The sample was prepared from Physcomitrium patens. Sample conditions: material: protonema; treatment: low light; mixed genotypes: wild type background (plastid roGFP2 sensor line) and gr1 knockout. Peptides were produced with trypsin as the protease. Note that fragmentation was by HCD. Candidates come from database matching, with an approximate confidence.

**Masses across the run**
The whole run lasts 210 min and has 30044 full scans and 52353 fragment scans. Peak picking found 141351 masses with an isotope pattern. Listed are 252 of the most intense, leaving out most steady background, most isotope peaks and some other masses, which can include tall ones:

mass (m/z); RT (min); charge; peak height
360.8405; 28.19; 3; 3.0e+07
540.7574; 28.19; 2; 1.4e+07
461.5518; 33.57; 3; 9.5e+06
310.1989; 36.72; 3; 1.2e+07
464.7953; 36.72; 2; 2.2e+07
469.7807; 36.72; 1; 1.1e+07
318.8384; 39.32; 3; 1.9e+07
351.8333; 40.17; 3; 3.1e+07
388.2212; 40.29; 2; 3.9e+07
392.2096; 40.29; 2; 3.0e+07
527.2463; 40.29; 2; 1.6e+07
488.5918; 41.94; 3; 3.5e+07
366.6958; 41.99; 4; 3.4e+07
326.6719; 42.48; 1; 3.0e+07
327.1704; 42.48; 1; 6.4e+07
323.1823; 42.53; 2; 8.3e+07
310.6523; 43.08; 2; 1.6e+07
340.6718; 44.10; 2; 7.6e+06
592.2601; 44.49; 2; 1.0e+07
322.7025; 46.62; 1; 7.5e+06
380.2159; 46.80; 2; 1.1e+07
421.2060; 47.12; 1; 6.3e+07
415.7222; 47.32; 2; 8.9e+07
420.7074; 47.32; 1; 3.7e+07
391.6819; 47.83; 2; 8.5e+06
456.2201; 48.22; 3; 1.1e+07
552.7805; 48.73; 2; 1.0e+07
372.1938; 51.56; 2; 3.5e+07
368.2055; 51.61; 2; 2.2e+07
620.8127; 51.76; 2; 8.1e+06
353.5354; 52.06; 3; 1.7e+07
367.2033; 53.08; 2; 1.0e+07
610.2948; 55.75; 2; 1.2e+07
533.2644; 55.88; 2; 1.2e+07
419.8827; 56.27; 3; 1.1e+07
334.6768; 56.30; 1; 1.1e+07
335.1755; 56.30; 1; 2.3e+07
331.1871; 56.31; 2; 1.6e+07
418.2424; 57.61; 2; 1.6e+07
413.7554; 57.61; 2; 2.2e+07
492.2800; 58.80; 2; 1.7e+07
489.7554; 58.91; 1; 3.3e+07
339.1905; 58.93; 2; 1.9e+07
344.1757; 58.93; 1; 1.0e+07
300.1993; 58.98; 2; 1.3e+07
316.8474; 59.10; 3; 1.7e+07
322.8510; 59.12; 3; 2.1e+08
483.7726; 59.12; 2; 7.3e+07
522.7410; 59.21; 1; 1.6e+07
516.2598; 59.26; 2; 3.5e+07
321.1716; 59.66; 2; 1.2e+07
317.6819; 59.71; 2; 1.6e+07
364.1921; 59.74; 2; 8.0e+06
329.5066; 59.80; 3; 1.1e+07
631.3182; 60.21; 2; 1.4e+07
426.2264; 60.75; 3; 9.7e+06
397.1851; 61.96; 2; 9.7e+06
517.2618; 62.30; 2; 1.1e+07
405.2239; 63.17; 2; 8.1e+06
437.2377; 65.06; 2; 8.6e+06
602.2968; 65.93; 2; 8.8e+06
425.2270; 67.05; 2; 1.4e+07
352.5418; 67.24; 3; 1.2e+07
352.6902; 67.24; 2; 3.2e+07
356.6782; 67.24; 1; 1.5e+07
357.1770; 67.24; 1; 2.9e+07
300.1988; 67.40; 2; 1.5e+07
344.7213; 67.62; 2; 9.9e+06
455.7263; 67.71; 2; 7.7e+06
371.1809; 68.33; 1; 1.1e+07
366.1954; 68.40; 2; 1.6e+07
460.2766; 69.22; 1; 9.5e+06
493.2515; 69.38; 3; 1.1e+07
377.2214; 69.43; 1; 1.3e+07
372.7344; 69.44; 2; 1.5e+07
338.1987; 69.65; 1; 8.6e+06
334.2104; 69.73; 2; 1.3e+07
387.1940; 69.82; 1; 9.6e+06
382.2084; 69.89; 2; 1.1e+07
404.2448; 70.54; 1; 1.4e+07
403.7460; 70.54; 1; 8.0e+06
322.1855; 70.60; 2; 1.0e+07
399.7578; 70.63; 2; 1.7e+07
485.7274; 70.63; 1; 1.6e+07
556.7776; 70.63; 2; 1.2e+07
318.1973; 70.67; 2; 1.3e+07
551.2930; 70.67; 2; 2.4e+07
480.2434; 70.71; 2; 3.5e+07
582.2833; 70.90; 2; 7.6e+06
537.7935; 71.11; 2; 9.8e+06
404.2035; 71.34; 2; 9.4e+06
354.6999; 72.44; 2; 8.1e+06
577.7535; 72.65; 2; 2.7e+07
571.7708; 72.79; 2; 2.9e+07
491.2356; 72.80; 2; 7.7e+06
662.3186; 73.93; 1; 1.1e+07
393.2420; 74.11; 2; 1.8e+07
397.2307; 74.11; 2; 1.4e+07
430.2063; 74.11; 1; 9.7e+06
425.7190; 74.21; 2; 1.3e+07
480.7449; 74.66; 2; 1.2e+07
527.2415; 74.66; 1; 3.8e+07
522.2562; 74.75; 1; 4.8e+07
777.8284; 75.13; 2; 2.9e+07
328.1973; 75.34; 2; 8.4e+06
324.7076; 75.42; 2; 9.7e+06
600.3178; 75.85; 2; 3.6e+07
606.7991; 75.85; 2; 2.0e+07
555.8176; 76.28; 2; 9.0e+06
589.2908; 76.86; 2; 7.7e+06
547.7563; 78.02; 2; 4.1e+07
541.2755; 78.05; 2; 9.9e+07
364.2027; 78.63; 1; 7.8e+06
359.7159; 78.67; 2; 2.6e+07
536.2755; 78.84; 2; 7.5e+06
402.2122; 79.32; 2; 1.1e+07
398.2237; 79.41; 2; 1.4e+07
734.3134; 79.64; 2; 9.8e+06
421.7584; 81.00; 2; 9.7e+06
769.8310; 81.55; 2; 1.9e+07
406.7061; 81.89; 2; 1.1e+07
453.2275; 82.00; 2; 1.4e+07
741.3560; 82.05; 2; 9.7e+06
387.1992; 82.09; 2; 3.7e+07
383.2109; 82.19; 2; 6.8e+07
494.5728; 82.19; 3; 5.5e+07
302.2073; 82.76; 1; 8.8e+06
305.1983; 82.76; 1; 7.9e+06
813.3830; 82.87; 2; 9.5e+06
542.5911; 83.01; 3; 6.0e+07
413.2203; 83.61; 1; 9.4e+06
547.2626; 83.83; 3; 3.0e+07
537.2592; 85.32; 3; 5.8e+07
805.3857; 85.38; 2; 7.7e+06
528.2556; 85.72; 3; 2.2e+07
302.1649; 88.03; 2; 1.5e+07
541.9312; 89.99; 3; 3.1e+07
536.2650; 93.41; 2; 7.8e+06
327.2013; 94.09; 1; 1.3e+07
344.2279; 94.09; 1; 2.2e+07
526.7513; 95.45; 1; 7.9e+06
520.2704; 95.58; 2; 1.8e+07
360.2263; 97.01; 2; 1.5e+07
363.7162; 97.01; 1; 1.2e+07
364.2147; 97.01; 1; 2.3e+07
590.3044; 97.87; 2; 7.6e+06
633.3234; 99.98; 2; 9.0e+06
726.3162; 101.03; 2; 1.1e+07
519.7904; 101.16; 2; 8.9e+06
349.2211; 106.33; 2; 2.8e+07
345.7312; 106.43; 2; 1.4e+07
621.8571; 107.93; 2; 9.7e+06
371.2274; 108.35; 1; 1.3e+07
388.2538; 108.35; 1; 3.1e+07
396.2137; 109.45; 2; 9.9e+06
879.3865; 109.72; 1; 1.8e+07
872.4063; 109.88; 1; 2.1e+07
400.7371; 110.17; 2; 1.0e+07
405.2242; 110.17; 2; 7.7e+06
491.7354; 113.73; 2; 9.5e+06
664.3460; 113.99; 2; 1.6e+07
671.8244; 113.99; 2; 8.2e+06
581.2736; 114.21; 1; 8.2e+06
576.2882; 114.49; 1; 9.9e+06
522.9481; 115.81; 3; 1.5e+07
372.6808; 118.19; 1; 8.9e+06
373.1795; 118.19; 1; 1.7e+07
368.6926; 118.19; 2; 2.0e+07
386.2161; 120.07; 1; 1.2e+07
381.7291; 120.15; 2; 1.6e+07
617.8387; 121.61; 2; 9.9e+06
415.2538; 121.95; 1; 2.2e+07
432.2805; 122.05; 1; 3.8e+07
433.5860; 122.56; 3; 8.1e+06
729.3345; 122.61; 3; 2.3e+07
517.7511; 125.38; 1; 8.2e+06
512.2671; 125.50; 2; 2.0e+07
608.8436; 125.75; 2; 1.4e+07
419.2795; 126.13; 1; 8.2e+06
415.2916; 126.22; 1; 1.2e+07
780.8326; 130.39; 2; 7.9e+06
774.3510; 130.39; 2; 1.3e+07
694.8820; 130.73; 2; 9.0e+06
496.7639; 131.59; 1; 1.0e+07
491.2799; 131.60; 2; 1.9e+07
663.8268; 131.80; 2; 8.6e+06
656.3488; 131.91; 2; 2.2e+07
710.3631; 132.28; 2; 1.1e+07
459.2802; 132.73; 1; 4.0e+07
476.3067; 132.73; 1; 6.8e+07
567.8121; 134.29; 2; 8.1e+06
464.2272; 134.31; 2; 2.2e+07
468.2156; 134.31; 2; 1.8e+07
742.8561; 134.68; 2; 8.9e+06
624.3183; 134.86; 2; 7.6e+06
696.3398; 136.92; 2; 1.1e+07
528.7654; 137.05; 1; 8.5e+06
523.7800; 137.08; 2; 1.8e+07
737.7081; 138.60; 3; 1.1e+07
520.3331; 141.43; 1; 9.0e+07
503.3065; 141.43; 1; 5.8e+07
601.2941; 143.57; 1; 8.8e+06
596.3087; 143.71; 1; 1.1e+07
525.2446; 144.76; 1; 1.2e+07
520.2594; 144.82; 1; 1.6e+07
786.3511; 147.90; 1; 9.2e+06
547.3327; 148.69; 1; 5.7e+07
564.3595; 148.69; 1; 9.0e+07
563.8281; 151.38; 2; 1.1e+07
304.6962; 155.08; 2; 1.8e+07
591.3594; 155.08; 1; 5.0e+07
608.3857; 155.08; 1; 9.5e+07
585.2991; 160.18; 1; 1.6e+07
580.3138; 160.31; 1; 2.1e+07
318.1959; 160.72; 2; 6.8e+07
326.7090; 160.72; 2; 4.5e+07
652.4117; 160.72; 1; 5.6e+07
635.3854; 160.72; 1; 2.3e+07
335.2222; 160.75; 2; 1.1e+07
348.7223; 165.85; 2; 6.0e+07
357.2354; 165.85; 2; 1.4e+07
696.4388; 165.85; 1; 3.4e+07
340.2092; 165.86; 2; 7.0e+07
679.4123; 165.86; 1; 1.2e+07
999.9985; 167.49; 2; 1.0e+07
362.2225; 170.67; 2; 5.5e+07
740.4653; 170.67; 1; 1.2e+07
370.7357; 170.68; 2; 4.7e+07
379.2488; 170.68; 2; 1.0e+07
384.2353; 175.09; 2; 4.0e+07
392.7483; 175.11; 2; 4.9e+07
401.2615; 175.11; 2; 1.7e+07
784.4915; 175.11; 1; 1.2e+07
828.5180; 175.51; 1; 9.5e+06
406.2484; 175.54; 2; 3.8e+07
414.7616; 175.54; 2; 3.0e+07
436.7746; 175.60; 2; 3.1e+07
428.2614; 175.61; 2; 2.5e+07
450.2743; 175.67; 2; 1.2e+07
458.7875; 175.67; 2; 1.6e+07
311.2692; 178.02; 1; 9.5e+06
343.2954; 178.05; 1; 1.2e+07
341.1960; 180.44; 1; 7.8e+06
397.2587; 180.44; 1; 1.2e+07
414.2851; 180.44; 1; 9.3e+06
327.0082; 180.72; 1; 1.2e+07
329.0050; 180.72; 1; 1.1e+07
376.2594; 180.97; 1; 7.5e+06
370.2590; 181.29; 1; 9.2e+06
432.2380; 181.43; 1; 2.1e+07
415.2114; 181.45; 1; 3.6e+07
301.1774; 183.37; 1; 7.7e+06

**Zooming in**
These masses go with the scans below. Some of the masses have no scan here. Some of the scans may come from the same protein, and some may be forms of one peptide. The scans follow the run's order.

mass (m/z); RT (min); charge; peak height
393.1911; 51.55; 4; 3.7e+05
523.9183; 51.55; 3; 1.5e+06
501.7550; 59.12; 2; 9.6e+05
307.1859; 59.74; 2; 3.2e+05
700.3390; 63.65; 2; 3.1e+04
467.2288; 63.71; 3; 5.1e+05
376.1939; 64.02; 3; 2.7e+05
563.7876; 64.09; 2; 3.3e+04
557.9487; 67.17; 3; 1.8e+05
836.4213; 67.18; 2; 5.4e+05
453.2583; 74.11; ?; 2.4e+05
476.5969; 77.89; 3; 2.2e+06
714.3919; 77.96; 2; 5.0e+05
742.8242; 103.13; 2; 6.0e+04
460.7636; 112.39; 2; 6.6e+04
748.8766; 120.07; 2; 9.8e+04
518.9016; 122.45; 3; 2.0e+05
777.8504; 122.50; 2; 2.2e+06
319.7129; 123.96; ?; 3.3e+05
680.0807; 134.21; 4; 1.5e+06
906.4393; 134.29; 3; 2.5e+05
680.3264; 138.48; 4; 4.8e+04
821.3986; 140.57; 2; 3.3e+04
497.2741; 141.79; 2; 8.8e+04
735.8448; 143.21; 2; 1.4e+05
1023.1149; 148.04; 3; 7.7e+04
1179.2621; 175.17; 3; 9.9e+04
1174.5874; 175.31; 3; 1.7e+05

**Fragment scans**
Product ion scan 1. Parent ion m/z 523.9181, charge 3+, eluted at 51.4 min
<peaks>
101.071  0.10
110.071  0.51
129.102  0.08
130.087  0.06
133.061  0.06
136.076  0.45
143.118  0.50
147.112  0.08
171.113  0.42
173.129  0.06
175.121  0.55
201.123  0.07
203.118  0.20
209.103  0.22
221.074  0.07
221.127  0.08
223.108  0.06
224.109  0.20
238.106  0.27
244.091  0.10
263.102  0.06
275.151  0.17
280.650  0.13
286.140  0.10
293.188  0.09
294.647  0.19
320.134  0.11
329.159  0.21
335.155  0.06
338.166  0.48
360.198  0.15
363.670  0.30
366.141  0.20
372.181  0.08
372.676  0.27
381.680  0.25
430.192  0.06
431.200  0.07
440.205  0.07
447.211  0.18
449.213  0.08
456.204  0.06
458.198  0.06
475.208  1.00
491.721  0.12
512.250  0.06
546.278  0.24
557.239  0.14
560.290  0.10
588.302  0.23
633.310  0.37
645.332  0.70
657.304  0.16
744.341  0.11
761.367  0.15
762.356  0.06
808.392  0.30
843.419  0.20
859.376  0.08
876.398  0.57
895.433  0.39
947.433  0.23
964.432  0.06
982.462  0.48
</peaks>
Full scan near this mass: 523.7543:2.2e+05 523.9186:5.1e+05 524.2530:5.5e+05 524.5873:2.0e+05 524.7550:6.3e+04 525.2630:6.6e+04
Peak identities: y1 at 175.121, y5 at 588.302, y6 at 645.332, y7 at 808.392, y8 at 895.433, y9 at 982.462, b2 at 209.103, b4 at 475.208, b4^2 at 238.106, b5^2 at 294.647, b6^2 at 338.166, b7 at 762.356, b7^2 at 381.680, b9^2 at 491.721, y4-17 at 458.198, b3-18 at 320.134, b6-18 at 657.304, b6-18^2 at 329.159, b7-18 at 744.341, b7-18^2 at 372.676, b9-18 at 964.432, a4 at 447.211, int GL-28 at 143.118, int GL at 171.113, int IS-28 at 173.129, int IS at 201.123, int NE at 244.091, immonium H at 110.071, immonium Y at 136.076
Matches: {"HAEHISSYGLGNER": "99%"}

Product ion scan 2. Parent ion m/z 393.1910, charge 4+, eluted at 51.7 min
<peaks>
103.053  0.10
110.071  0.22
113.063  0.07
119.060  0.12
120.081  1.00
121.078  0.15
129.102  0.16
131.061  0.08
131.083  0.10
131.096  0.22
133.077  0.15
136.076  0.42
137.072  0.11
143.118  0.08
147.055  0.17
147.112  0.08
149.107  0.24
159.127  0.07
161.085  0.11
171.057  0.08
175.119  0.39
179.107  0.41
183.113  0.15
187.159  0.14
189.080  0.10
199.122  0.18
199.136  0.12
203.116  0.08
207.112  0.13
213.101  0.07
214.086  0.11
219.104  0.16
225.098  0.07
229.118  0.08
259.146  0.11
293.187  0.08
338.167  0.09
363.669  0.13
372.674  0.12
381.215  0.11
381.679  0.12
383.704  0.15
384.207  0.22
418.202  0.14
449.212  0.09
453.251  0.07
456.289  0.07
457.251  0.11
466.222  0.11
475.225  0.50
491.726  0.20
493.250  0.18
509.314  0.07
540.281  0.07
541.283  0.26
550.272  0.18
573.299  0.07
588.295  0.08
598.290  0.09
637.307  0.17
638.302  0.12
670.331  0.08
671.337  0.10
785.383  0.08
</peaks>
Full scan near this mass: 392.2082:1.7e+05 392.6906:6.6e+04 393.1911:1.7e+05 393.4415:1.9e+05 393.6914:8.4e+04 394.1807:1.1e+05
The same neutral mass as scan 1, in a different charge state and at about the same time. Recurring here: scan 1's b6^2, b7^2, b9^2 and y1.
Peak identities: y1 at 175.119, y3 at 418.202, y4 at 475.225, b5 at 588.295, b6^2 at 338.167, b7^2 at 381.679, b9^2 at 491.726, b7-18^2 at 372.674, immonium H at 110.071, immonium Y at 136.076
Matches: {"HAEHISSYGLGNER": "99%"}

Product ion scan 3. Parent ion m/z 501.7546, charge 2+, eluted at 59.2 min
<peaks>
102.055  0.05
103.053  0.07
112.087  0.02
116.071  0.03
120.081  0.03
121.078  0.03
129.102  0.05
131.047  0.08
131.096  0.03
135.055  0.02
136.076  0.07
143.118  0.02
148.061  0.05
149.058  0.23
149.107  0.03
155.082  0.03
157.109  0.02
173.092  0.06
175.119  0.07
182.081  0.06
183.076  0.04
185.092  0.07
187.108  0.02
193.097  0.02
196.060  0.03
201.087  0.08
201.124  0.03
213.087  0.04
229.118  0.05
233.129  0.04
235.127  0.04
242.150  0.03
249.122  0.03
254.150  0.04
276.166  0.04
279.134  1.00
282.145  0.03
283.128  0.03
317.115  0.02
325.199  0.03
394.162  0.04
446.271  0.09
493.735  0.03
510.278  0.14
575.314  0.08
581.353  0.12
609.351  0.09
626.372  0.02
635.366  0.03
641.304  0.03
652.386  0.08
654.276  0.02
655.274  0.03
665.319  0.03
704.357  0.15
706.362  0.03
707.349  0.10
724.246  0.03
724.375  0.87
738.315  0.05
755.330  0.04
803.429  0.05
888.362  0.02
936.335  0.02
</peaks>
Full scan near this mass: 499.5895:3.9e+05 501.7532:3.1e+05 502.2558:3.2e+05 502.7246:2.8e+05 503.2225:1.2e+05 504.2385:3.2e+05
Peak identities: y1 at 182.081, y2 at 279.134, y3 at 394.162, b3 at 325.199, b5 at 510.278, b6 at 609.351, b7 at 724.375, b7-18 at 706.362, b7-17 at 707.349, a6 at 581.353, int DP-28 at 185.092, int DP at 213.087, immonium R-17 at 112.087, immonium Y at 136.076
Matches: {"RPAANVDPY": "98%"}

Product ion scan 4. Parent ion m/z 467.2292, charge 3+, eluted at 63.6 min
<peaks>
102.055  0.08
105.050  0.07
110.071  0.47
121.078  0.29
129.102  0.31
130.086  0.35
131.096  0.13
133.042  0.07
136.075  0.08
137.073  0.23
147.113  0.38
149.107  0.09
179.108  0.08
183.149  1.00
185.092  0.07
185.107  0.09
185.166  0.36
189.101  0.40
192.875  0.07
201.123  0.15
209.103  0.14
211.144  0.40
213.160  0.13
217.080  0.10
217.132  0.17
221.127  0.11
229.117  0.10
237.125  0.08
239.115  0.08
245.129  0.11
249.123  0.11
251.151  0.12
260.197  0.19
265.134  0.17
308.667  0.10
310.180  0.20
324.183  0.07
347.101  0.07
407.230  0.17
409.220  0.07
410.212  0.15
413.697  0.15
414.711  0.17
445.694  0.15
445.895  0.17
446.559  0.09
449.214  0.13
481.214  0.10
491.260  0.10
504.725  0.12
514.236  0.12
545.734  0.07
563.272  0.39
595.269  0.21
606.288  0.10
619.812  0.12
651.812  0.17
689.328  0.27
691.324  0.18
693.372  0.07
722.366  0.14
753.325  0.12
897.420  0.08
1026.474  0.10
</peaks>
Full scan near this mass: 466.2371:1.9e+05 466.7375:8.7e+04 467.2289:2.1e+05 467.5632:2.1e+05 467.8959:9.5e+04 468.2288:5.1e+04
Peak identities: y1 at 147.113, y2 at 260.197, y4 at 491.260, y5 at 606.288, y6 at 753.325, y7^2 at 445.694, y8^2 at 481.214, y9^2 at 545.734, y10^2 at 595.269, y11^2 at 651.812, b2 at 211.144, b6^2 at 324.183, y1-18 at 129.102, y1-17 at 130.086, y6-64 at 689.328, y7-64^2 at 413.697, y8-64 at 897.420, y8-64^2 at 449.214, y10-64^2 at 563.272, y11-64^2 at 619.812, a2 at 183.149, prec-64^3 at 445.895, int DAC(cam) at 347.101, immonium E at 102.055, immonium H at 110.071, immonium C(cam) at 133.042
Matches: {"PLVEAHM(ox)DAC(cam)IK": "99%"}

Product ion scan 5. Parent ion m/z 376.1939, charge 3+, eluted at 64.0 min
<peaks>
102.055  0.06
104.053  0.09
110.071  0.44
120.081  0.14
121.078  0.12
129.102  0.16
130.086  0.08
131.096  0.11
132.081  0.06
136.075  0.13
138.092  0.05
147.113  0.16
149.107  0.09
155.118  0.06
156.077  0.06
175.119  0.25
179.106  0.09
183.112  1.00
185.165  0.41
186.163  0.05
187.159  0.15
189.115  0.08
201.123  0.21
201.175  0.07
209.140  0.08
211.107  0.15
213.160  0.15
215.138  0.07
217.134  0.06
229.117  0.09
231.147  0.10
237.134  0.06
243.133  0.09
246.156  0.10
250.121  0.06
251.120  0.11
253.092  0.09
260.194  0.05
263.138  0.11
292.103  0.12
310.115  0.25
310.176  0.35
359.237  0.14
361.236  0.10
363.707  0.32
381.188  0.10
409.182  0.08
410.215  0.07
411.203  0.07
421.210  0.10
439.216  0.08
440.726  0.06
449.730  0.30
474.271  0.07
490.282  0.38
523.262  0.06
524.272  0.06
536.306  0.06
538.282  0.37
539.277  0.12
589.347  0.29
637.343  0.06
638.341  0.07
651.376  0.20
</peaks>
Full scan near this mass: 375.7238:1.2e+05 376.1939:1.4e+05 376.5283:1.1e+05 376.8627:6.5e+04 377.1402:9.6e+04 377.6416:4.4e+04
Peak identities: y1 at 175.119, y2 at 246.156, y3 at 359.237, y4 at 490.282, y5 at 589.347, y6^2 at 363.707, y8^2 at 449.730, b2 at 229.117, y4-17^2 at 237.134, y8-18^2 at 440.726, b2-18 at 211.107, a1 at 102.055, a2 at 201.123, int GDH at 310.115, int VGDH at 409.182, immonium M at 104.053, immonium H at 110.071
Matches: {"EVGDHVMIAR": "99%"}

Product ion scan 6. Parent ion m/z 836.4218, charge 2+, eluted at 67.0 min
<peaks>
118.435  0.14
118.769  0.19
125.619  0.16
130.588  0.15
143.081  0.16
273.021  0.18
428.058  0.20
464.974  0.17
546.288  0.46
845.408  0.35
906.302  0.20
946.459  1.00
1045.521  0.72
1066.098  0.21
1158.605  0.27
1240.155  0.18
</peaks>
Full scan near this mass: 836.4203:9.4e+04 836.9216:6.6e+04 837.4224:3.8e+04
Peak identities: y6 at 546.288, y9 at 845.408, y10 at 946.459, y11 at 1045.521, y12 at 1158.605, b2 at 143.081
Matches: {"AAADGQLVTGQNPGSSAK": "90%"}

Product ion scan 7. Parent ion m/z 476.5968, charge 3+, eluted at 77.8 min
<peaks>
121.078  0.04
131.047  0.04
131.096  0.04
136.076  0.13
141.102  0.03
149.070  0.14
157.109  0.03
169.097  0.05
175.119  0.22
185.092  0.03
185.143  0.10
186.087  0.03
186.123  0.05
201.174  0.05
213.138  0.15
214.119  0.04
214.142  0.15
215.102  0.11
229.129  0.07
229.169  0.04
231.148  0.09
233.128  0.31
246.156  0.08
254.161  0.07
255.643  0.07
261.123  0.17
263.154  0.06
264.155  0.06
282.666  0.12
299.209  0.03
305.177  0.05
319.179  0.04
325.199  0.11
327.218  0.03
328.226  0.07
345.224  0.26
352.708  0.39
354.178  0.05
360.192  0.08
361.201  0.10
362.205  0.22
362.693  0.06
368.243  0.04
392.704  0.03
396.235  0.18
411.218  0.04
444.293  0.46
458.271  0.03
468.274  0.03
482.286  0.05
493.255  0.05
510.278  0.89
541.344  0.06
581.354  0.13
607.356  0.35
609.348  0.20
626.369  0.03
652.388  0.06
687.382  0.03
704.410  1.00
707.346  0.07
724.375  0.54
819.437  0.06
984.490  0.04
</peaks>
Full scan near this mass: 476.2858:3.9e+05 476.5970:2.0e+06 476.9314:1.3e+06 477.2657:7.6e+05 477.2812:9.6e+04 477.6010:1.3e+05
Against scan 3, the neutral mass is about 425.27 Da heavier. Recurring here: that scan's b3, b5, b6 and b7. Moved by the same mass: scan 3's y1 to 607.356 (y5 here), y2 to 704.410 (y6 here), y3 to 819.437 (y7 here).
Peak identities: y1 at 175.119, y2 at 246.156, y3 at 345.224, y4 at 444.293, y5 at 607.356, y6 at 704.410, y6^2 at 352.708, y7 at 819.437, b2 at 254.161, b3 at 325.199, b4 at 396.235, b5 at 510.278, b5^2 at 255.643, b6 at 609.348, b6^2 at 305.177, b7 at 724.375, b7^2 at 362.693, b8^2 at 411.218, b9 at 984.490, y1-18 at 157.109, y2-17 at 229.129, y6-17 at 687.382, b5-17 at 493.255, b7-17 at 707.346, b7-17^2 at 354.178, a4 at 368.243, a5 at 482.286, a6 at 581.354, int PA-28 at 141.102, int PA at 169.097, int AN at 186.087, int NV-28 at 186.123, int NV at 214.119, int VD at 215.102, int PY-28 at 233.128, int PY at 261.123, int PYV at 360.192, int YVV at 362.205, immonium Y at 136.076
Matches: {"RPAANVDPYVVAR": "99%"}

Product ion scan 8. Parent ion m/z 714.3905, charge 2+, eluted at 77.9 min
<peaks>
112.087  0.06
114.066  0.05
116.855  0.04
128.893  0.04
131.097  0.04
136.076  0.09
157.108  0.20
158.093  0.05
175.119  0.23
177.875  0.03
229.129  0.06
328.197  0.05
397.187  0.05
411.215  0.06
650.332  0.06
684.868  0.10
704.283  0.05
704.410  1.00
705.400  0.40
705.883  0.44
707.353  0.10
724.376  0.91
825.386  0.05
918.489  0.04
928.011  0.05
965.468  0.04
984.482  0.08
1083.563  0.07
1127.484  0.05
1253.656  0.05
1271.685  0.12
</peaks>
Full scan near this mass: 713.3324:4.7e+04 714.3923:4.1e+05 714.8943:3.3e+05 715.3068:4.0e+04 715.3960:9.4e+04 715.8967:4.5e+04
The same neutral mass as scan 7, at another charge and at about the same time. Recurring here: scan 7's b7, b8^2, b9, y1 and y6.
Peak identities: y1 at 175.119, y6 at 704.410, y8 at 918.489, y12 at 1271.685, b7 at 724.376, b8^2 at 411.215, b9 at 984.482, b10 at 1083.563, b12 at 1253.656, y1-18 at 157.108, y1-17 at 158.093, y2-17 at 229.129, y3-17 at 328.197, b7-17 at 707.353, prec-17^2 at 705.883, immonium R-17 at 112.087, immonium Y at 136.076
Matches: {"RPAANVDPYVVAR": "99%"}

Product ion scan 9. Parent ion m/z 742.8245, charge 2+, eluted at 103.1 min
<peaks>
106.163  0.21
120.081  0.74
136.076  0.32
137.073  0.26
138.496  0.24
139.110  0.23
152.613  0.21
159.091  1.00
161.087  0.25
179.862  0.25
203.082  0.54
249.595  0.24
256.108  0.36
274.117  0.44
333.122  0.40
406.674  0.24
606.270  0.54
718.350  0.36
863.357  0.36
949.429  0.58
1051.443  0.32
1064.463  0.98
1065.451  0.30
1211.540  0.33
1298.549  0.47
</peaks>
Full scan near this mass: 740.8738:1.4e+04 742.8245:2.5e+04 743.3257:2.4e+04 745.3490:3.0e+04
Peak identities: y7 at 718.350, y10 at 949.429, y11 at 1064.463, y12 at 1211.540, y12^2 at 606.270, y13 at 1298.549, b2 at 274.117, b2-18 at 256.108, immonium F at 120.081, immonium W at 159.091
Matches: {"WSFDGSSTGQAEGR": "90%"}

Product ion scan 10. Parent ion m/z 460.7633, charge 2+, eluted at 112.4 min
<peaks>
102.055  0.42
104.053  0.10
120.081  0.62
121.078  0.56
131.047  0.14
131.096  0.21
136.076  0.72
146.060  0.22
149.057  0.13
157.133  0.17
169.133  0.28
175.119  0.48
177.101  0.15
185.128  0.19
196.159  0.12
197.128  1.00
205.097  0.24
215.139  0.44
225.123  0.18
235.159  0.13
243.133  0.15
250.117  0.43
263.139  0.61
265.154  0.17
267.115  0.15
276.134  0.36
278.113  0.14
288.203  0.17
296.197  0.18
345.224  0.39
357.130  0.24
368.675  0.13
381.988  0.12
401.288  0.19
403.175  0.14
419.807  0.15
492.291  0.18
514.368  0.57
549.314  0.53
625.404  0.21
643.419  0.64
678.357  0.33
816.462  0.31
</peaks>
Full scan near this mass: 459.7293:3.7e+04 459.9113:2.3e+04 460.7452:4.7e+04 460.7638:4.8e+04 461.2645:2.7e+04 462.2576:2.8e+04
Peak identities: y1 at 175.119, y2 at 288.203, y3 at 401.288, y4 at 514.368, y5 at 643.419, b2 at 278.113, y5-18 at 625.404, a2 at 250.117, immonium E at 102.055, immonium Y at 136.076
Matches: {"NYELIIR": "50%", "NYELLLR": "50%"}

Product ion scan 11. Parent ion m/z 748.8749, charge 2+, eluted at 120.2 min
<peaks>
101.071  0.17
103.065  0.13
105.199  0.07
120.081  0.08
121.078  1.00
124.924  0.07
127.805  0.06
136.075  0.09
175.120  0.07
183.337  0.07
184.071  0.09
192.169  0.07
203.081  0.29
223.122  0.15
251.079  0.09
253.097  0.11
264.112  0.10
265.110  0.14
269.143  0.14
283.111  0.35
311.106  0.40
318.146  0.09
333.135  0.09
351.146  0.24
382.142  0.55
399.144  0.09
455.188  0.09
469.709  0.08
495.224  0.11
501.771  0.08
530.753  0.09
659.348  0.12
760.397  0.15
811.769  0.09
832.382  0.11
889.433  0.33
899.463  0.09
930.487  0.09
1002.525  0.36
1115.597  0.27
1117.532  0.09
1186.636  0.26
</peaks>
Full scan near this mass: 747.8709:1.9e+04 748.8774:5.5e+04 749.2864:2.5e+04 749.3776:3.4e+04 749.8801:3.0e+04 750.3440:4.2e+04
Peak identities: y1 at 175.120, y6 at 659.348, y7 at 760.397, y8 at 889.433, y9 at 1002.525, y9^2 at 501.771, y10 at 1115.597, y11 at 1186.636, b2 at 311.106, b3 at 382.142, b4 at 495.224, b3-64 at 318.146, a2 at 283.111, immonium Q at 101.071, immonium Y at 136.075
Matches: {"M(ox)YAIIETGGEQLR": "99%"}

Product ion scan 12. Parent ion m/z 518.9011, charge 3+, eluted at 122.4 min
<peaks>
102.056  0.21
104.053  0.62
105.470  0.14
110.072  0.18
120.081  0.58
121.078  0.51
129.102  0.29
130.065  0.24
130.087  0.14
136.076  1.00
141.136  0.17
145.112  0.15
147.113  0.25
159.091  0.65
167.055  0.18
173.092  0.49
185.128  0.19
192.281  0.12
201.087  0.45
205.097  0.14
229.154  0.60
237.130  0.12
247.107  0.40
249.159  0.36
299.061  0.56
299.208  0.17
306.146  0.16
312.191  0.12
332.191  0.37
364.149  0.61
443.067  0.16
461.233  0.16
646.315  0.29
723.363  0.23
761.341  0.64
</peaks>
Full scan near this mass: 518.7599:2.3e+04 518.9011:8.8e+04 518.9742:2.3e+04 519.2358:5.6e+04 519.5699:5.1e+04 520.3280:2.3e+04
Peak identities: y1 at 147.113, y3 at 332.191, y4 at 461.233, y6 at 646.315, y7 at 761.341, b2 at 201.087, b3 at 364.149, y1-18 at 129.102, y1-17 at 130.087, a2 at 173.092, immonium E at 102.056, immonium M at 104.053, immonium Y at 136.076, immonium W at 159.091
Matches: {"AEYIWMDGQEGQK": "99%"}

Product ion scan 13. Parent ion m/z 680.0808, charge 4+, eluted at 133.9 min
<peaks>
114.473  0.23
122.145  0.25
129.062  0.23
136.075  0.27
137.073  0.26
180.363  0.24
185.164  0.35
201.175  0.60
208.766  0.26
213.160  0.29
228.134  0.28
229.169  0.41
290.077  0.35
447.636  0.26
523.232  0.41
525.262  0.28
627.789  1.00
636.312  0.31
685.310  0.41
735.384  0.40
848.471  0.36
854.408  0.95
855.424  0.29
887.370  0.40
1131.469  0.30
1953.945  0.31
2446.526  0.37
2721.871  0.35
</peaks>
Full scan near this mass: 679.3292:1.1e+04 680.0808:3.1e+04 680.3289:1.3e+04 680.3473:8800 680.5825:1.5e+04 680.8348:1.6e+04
Peak identities: y7 at 854.408, y11^2 at 627.789, y15^2 at 855.424, b5 at 523.232, b6 at 636.312, b7 at 735.384, b8 at 848.471
Matches: {"GDNHVLVLC(cam)EVLNPDSTPHETNTR": "90%"}

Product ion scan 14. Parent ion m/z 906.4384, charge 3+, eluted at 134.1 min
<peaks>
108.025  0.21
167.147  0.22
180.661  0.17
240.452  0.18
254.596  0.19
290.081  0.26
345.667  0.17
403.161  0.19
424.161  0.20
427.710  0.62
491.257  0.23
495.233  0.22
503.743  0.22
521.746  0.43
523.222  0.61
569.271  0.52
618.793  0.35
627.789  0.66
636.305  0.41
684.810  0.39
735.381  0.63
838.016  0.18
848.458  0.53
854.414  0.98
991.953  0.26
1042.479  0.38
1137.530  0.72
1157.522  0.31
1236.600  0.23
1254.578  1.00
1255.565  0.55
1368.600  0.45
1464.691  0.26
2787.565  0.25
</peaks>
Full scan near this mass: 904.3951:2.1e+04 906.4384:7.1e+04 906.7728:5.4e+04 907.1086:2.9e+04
The same neutral mass as scan 13, at another charge and at about the same time. The peaks in common include that scan's b5, b6, b7, b8, y7 and y11^2.
Peak identities: y4 at 491.257, y7 at 854.414, y7^2 at 427.710, y9 at 1042.479, y9^2 at 521.746, y10 at 1157.522, y11 at 1254.578, y11^2 at 627.789, y12 at 1368.600, y12^2 at 684.810, y17^2 at 991.953, b4 at 424.161, b5 at 523.222, b6 at 636.305, b7 at 735.381, b8 at 848.458, b10 at 1137.530, b10^2 at 569.271, b11 at 1236.600, y11-18^2 at 618.793, y13-17 at 1464.691, a5 at 495.233, int C(cam)E at 290.081
Matches: {"GDNHVLVLC(cam)EVLNPDSTPHETNTR": "99%"}

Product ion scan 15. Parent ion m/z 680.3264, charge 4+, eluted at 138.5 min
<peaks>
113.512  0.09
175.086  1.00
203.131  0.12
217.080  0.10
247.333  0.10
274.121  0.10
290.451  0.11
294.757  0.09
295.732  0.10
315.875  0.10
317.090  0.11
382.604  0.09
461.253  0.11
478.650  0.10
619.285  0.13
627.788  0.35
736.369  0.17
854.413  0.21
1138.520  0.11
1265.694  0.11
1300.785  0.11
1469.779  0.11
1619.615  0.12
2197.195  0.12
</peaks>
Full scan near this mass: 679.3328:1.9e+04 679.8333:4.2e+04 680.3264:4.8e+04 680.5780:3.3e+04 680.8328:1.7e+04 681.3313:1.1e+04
Compared with scan 13, the neutral mass is about 0.98 Da heavier. Shared peaks include that scan's y7 and y11^2. Shifted by that mass: scan 13's b7 to 736.369.
Peak identities: y7 at 854.413, y11^2 at 627.788, b7 at 736.369, b10 at 1138.520
Matches: {"GDN(deam)HVLVLC(cam)EVLNPDSTPHETNTR": "55%"}

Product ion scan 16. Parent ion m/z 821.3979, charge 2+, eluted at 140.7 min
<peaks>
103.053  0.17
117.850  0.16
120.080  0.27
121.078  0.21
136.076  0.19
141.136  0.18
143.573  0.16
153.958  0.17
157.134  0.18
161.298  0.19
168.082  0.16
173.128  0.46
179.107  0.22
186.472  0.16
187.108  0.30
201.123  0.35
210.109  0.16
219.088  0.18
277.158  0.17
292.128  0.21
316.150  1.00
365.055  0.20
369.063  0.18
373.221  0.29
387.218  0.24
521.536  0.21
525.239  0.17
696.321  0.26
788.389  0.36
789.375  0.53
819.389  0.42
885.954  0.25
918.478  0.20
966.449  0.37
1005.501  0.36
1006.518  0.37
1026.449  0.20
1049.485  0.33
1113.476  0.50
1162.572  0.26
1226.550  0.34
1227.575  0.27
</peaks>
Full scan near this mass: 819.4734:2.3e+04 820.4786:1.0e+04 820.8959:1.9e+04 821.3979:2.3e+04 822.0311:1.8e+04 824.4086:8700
Peak identities: y3 at 373.221, y7 at 819.389, y8 at 966.449, y9 at 1113.476, y10 at 1226.550, b2 at 201.123, b3 at 316.150, y9-64 at 1049.485, y10-64 at 1162.572, a2 at 173.128, immonium F at 120.080
Matches: {"SIDVIM(ox)FTSEEPTR isolated at M+1": "99%"}

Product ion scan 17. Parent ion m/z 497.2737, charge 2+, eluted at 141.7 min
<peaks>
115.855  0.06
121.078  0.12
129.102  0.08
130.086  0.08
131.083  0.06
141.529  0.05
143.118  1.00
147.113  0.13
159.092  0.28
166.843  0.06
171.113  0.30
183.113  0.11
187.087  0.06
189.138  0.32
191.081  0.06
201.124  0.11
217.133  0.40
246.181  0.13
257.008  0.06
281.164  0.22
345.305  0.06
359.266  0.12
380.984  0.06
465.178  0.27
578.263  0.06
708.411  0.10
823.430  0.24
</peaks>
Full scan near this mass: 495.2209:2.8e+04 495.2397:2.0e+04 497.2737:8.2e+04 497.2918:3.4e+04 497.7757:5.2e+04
Peak identities: y1 at 147.113, y2 at 246.181, y3 at 359.266, y5 at 708.411, y6 at 823.430, b2 at 171.113, y1-18 at 129.102, y1-17 at 130.086, a2 at 143.118, int DYW at 465.178, int LDYW at 578.263, immonium W at 159.092
Matches: {"GLDYWIVK": "99%"}

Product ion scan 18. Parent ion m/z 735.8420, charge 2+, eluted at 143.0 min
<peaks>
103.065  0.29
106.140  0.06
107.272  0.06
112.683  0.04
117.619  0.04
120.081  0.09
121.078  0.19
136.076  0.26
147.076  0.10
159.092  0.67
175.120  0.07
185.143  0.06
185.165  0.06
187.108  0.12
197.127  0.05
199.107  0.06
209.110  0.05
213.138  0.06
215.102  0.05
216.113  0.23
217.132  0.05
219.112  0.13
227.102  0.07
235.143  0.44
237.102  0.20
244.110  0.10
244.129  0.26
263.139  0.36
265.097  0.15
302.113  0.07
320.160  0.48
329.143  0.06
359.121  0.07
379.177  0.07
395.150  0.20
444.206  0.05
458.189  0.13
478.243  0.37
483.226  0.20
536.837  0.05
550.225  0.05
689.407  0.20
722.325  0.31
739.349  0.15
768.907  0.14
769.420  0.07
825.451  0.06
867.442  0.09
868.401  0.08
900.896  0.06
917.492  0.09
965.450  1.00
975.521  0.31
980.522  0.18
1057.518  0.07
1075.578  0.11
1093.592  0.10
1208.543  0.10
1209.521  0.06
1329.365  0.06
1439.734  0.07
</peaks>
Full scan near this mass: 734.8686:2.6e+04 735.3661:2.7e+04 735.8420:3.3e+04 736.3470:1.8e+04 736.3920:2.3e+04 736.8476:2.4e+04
Peak identities: y1 at 147.076, y2 at 244.129, y4 at 478.243, y7 at 739.349, y8 at 868.401, y9 at 965.450, y9^2 at 483.226, y11 at 1208.543, b2 at 263.139, b3 at 320.160, y2-17 at 227.102, y7-17 at 722.325, a2 at 235.143, int GW-28 at 216.113, int GW at 244.110, immonium F at 120.081, immonium Y at 136.076, immonium W at 159.092
Matches: {"VYGWPEGGFPHPQ": "99%"}

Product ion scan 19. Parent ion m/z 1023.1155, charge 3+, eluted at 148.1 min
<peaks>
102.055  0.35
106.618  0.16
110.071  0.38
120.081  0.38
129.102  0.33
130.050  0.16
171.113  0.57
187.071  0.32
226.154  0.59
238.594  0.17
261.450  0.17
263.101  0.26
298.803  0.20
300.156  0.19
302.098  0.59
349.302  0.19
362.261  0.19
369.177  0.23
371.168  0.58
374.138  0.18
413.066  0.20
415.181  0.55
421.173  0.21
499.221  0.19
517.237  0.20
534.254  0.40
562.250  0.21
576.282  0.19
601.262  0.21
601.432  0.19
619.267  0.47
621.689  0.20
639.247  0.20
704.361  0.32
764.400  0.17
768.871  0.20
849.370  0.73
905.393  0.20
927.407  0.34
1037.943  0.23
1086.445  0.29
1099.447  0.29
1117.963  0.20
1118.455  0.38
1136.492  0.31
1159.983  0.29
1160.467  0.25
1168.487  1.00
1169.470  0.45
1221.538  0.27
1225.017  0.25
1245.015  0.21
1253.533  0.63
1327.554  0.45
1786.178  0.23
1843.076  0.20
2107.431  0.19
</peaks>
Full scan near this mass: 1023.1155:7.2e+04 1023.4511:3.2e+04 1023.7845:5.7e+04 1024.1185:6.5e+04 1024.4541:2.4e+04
Peak identities: y3 at 371.168, y5 at 499.221, y9 at 927.407, y11 at 1099.447, y16^2 at 849.370, y19^2 at 1037.943, y20^2 at 1117.963, y21^2 at 1168.487, y22^2 at 1225.017, y23^2 at 1253.533, b2 at 171.113, b3 at 300.156, b4 at 415.181, b5 at 562.250, b6 at 619.267, y17-17^2 at 905.393, y21-64^2 at 1136.492, y21-17^2 at 1159.983, y23-64^2 at 1221.538, y23-17^2 at 1245.015, b6-18 at 601.262, a5 at 534.254, int GE at 187.071, int PK at 226.154, int DF at 263.101, int GED at 302.098, int PM(ox)E at 374.138, immonium E at 102.055, immonium H at 110.071, immonium F at 120.081, y20^2 iso1 at 1118.455
Matches: {"LGEDFGITC(cam)TFEPKPM(ox)EGDWNGAGAHTN": "90%"}

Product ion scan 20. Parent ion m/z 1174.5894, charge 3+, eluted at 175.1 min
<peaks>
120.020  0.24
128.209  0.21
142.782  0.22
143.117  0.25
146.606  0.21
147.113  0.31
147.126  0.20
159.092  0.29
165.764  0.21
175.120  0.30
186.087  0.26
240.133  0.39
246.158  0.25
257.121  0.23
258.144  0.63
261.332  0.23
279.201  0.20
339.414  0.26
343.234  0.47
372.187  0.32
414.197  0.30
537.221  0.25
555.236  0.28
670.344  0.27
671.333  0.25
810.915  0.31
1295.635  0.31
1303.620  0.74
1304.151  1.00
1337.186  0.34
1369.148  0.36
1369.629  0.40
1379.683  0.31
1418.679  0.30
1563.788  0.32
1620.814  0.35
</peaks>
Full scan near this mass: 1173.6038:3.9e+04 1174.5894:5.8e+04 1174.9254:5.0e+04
Peak identities: y1 at 175.120, y2 at 246.158, y15 at 1563.788, y16 at 1620.814, y16^2 at 810.915, y24^2 at 1303.620, y25^2 at 1369.148, y26^2 at 1418.679, b3 at 258.144, b3-18 at 240.133, int SGIN at 372.187, int NAEV at 414.197, immonium W at 159.092
Matches: {"ISGINAEVMPGQWEFQIGPAGPLEVGDHVM(ox)VAR isolated at M+1": "85%"}

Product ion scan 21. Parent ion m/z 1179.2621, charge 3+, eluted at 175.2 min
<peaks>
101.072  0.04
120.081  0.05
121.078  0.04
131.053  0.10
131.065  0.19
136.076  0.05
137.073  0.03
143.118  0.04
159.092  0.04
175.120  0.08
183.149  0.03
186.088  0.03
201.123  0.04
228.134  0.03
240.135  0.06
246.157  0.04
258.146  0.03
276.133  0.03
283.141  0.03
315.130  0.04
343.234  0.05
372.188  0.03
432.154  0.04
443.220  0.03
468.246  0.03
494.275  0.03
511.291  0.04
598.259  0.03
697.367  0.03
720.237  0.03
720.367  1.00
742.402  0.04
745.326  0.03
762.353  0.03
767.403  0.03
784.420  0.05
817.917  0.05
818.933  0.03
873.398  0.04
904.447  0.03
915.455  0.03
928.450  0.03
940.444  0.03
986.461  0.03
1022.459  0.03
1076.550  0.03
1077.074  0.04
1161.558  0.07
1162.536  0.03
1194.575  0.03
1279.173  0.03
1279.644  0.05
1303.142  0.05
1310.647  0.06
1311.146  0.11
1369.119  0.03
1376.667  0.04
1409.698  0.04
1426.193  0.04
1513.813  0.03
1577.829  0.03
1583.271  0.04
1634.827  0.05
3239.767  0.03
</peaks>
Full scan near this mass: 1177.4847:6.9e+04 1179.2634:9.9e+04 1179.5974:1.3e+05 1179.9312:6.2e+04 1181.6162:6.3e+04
Peak identities: y1 at 175.120, y2 at 246.157, y6 at 742.402, y13 at 1409.698, y15 at 1577.829, y16 at 1634.827, y16^2 at 817.917, y20^2 at 1076.550, y24^2 at 1311.146, y25^2 at 1376.667, y26^2 at 1426.193, y29^2 at 1583.271, b2 at 201.123, b3 at 258.146, b8 at 784.420, b9 at 915.455, y15-64 at 1513.813, b3-18 at 240.135, b5-17 at 468.246, b8-17 at 767.403, int GPAG at 283.141, int NAE at 315.130, int SGIN at 372.188, immonium Q at 101.072, immonium F at 120.081, immonium W at 159.092
Matches: {"ISGINAEVMPGQ(deam)WEFQIGPAGPLEVGDHVM(ox)IAR": "70%", "ISGINAEVMPGQWEFQ(deam)IGPAGPLEVGDHVM(ox)IAR": "10%", "ISGINAEVMPGQWEFQIGPAGPLEVGDHVM(ox)IAR isolated at M+1": "10%"}

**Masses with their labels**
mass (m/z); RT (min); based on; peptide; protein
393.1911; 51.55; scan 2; HAEHISSYGLGNER; a variant or close relative of glutamine synthetase (A0A2K1IW52)
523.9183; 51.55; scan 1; HAEHISSYGLGNER; a variant or close relative of glutamine synthetase (A0A2K1IW52)
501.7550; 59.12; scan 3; RPAANVDPY; glutamine synthetase (A0A2K1IW52)
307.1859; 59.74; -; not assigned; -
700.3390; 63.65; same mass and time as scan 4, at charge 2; PLVEAHM(ox)DAC(cam)IK; glutamine synthetase (A0A2K1IW52)
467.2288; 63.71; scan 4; PLVEAHM(ox)DAC(cam)IK; glutamine synthetase (A0A2K1IW52)
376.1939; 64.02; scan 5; EVGDHVMIAR; glutamine synthetase (A0A2K1IW52)
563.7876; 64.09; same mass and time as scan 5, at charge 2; EVGDHVMIAR; glutamine synthetase (A0A2K1IW52)
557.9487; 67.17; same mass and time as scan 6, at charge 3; AAADGQLVTGQNPGSSAK; DJ-1/PfpI domain-containing protein (A9RPR5)
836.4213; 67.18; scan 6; AAADGQLVTGQNPGSSAK; DJ-1/PfpI domain-containing protein (A9RPR5)
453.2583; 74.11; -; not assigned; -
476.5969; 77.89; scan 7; RPAANVDPYVVAR; glutamine synthetase (A0A2K1IW52)
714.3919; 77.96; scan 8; RPAANVDPYVVAR; glutamine synthetase (A0A2K1IW52)
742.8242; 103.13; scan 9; WSFDGSSTGQAEGR; glutamine synthetase (A0A2K1IW52)
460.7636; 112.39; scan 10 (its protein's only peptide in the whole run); NYELIIR (I or L uncertain); DUF4378 domain-containing protein (A0A7I4DH58) (rests on one peptide)
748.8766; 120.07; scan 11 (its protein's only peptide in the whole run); M(ox)YAIIETGGEQLR; rpl21 (rests on one peptide)
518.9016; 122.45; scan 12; AEYIWMDGQEGQK; glutamine synthetase (A0A2K1IW52)
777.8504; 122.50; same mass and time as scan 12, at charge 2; AEYIWMDGQEGQK; glutamine synthetase (A0A2K1IW52)
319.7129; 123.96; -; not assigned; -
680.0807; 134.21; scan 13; GDNHVLVLC(cam)EVLNPDSTPHETNTR; glutamine synthetase (A0A2K1IW52)
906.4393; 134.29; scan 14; GDNHVLVLC(cam)EVLNPDSTPHETNTR; glutamine synthetase (A0A2K1IW52)
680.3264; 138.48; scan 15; GDN(deam)HVLVLC(cam)EVLNPDSTPHETNTR (uncertain); glutamine synthetase (A0A2K1IW52), if the peptide is right
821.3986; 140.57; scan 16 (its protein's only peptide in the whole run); SIDVIM(ox)FTSEEPTR isolated at M+1; Peptidase M20 dimerisation domain-containing protein (A9RUJ0) (rests on one peptide)
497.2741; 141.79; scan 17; GLDYWIVK; Granulins domain-containing protein (A9TQW9)
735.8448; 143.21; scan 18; VYGWPEGGFPHPQ; glutamine synthetase (A0A2K1IW52)
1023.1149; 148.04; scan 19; LGEDFGITC(cam)TFEPKPM(ox)EGDWNGAGAHTN; glutamine synthetase (A0A2K1IW52)
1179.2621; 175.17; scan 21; ISGINAEVMPGQ(deam)WEFQIGPAGPLEVGDHVM(ox)IAR (uncertain); glutamine synthetase (A0A2K1IW52)
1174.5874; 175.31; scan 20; ISGINAEVMPGQWEFQIGPAGPLEVGDHVM(ox)VAR isolated at M+1; a variant or close relative of glutamine synthetase (A0A2K1IW52)

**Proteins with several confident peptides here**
- Scans 1, 2, 3, 4, 5, 7, 8, 9, 12, 13, 14, 18, 19, 20 and 21: 12 peptides of glutamine synthetase (LOC112273274, A0A2K1IW52) or of its close relatives. Scan 15 may belong here too.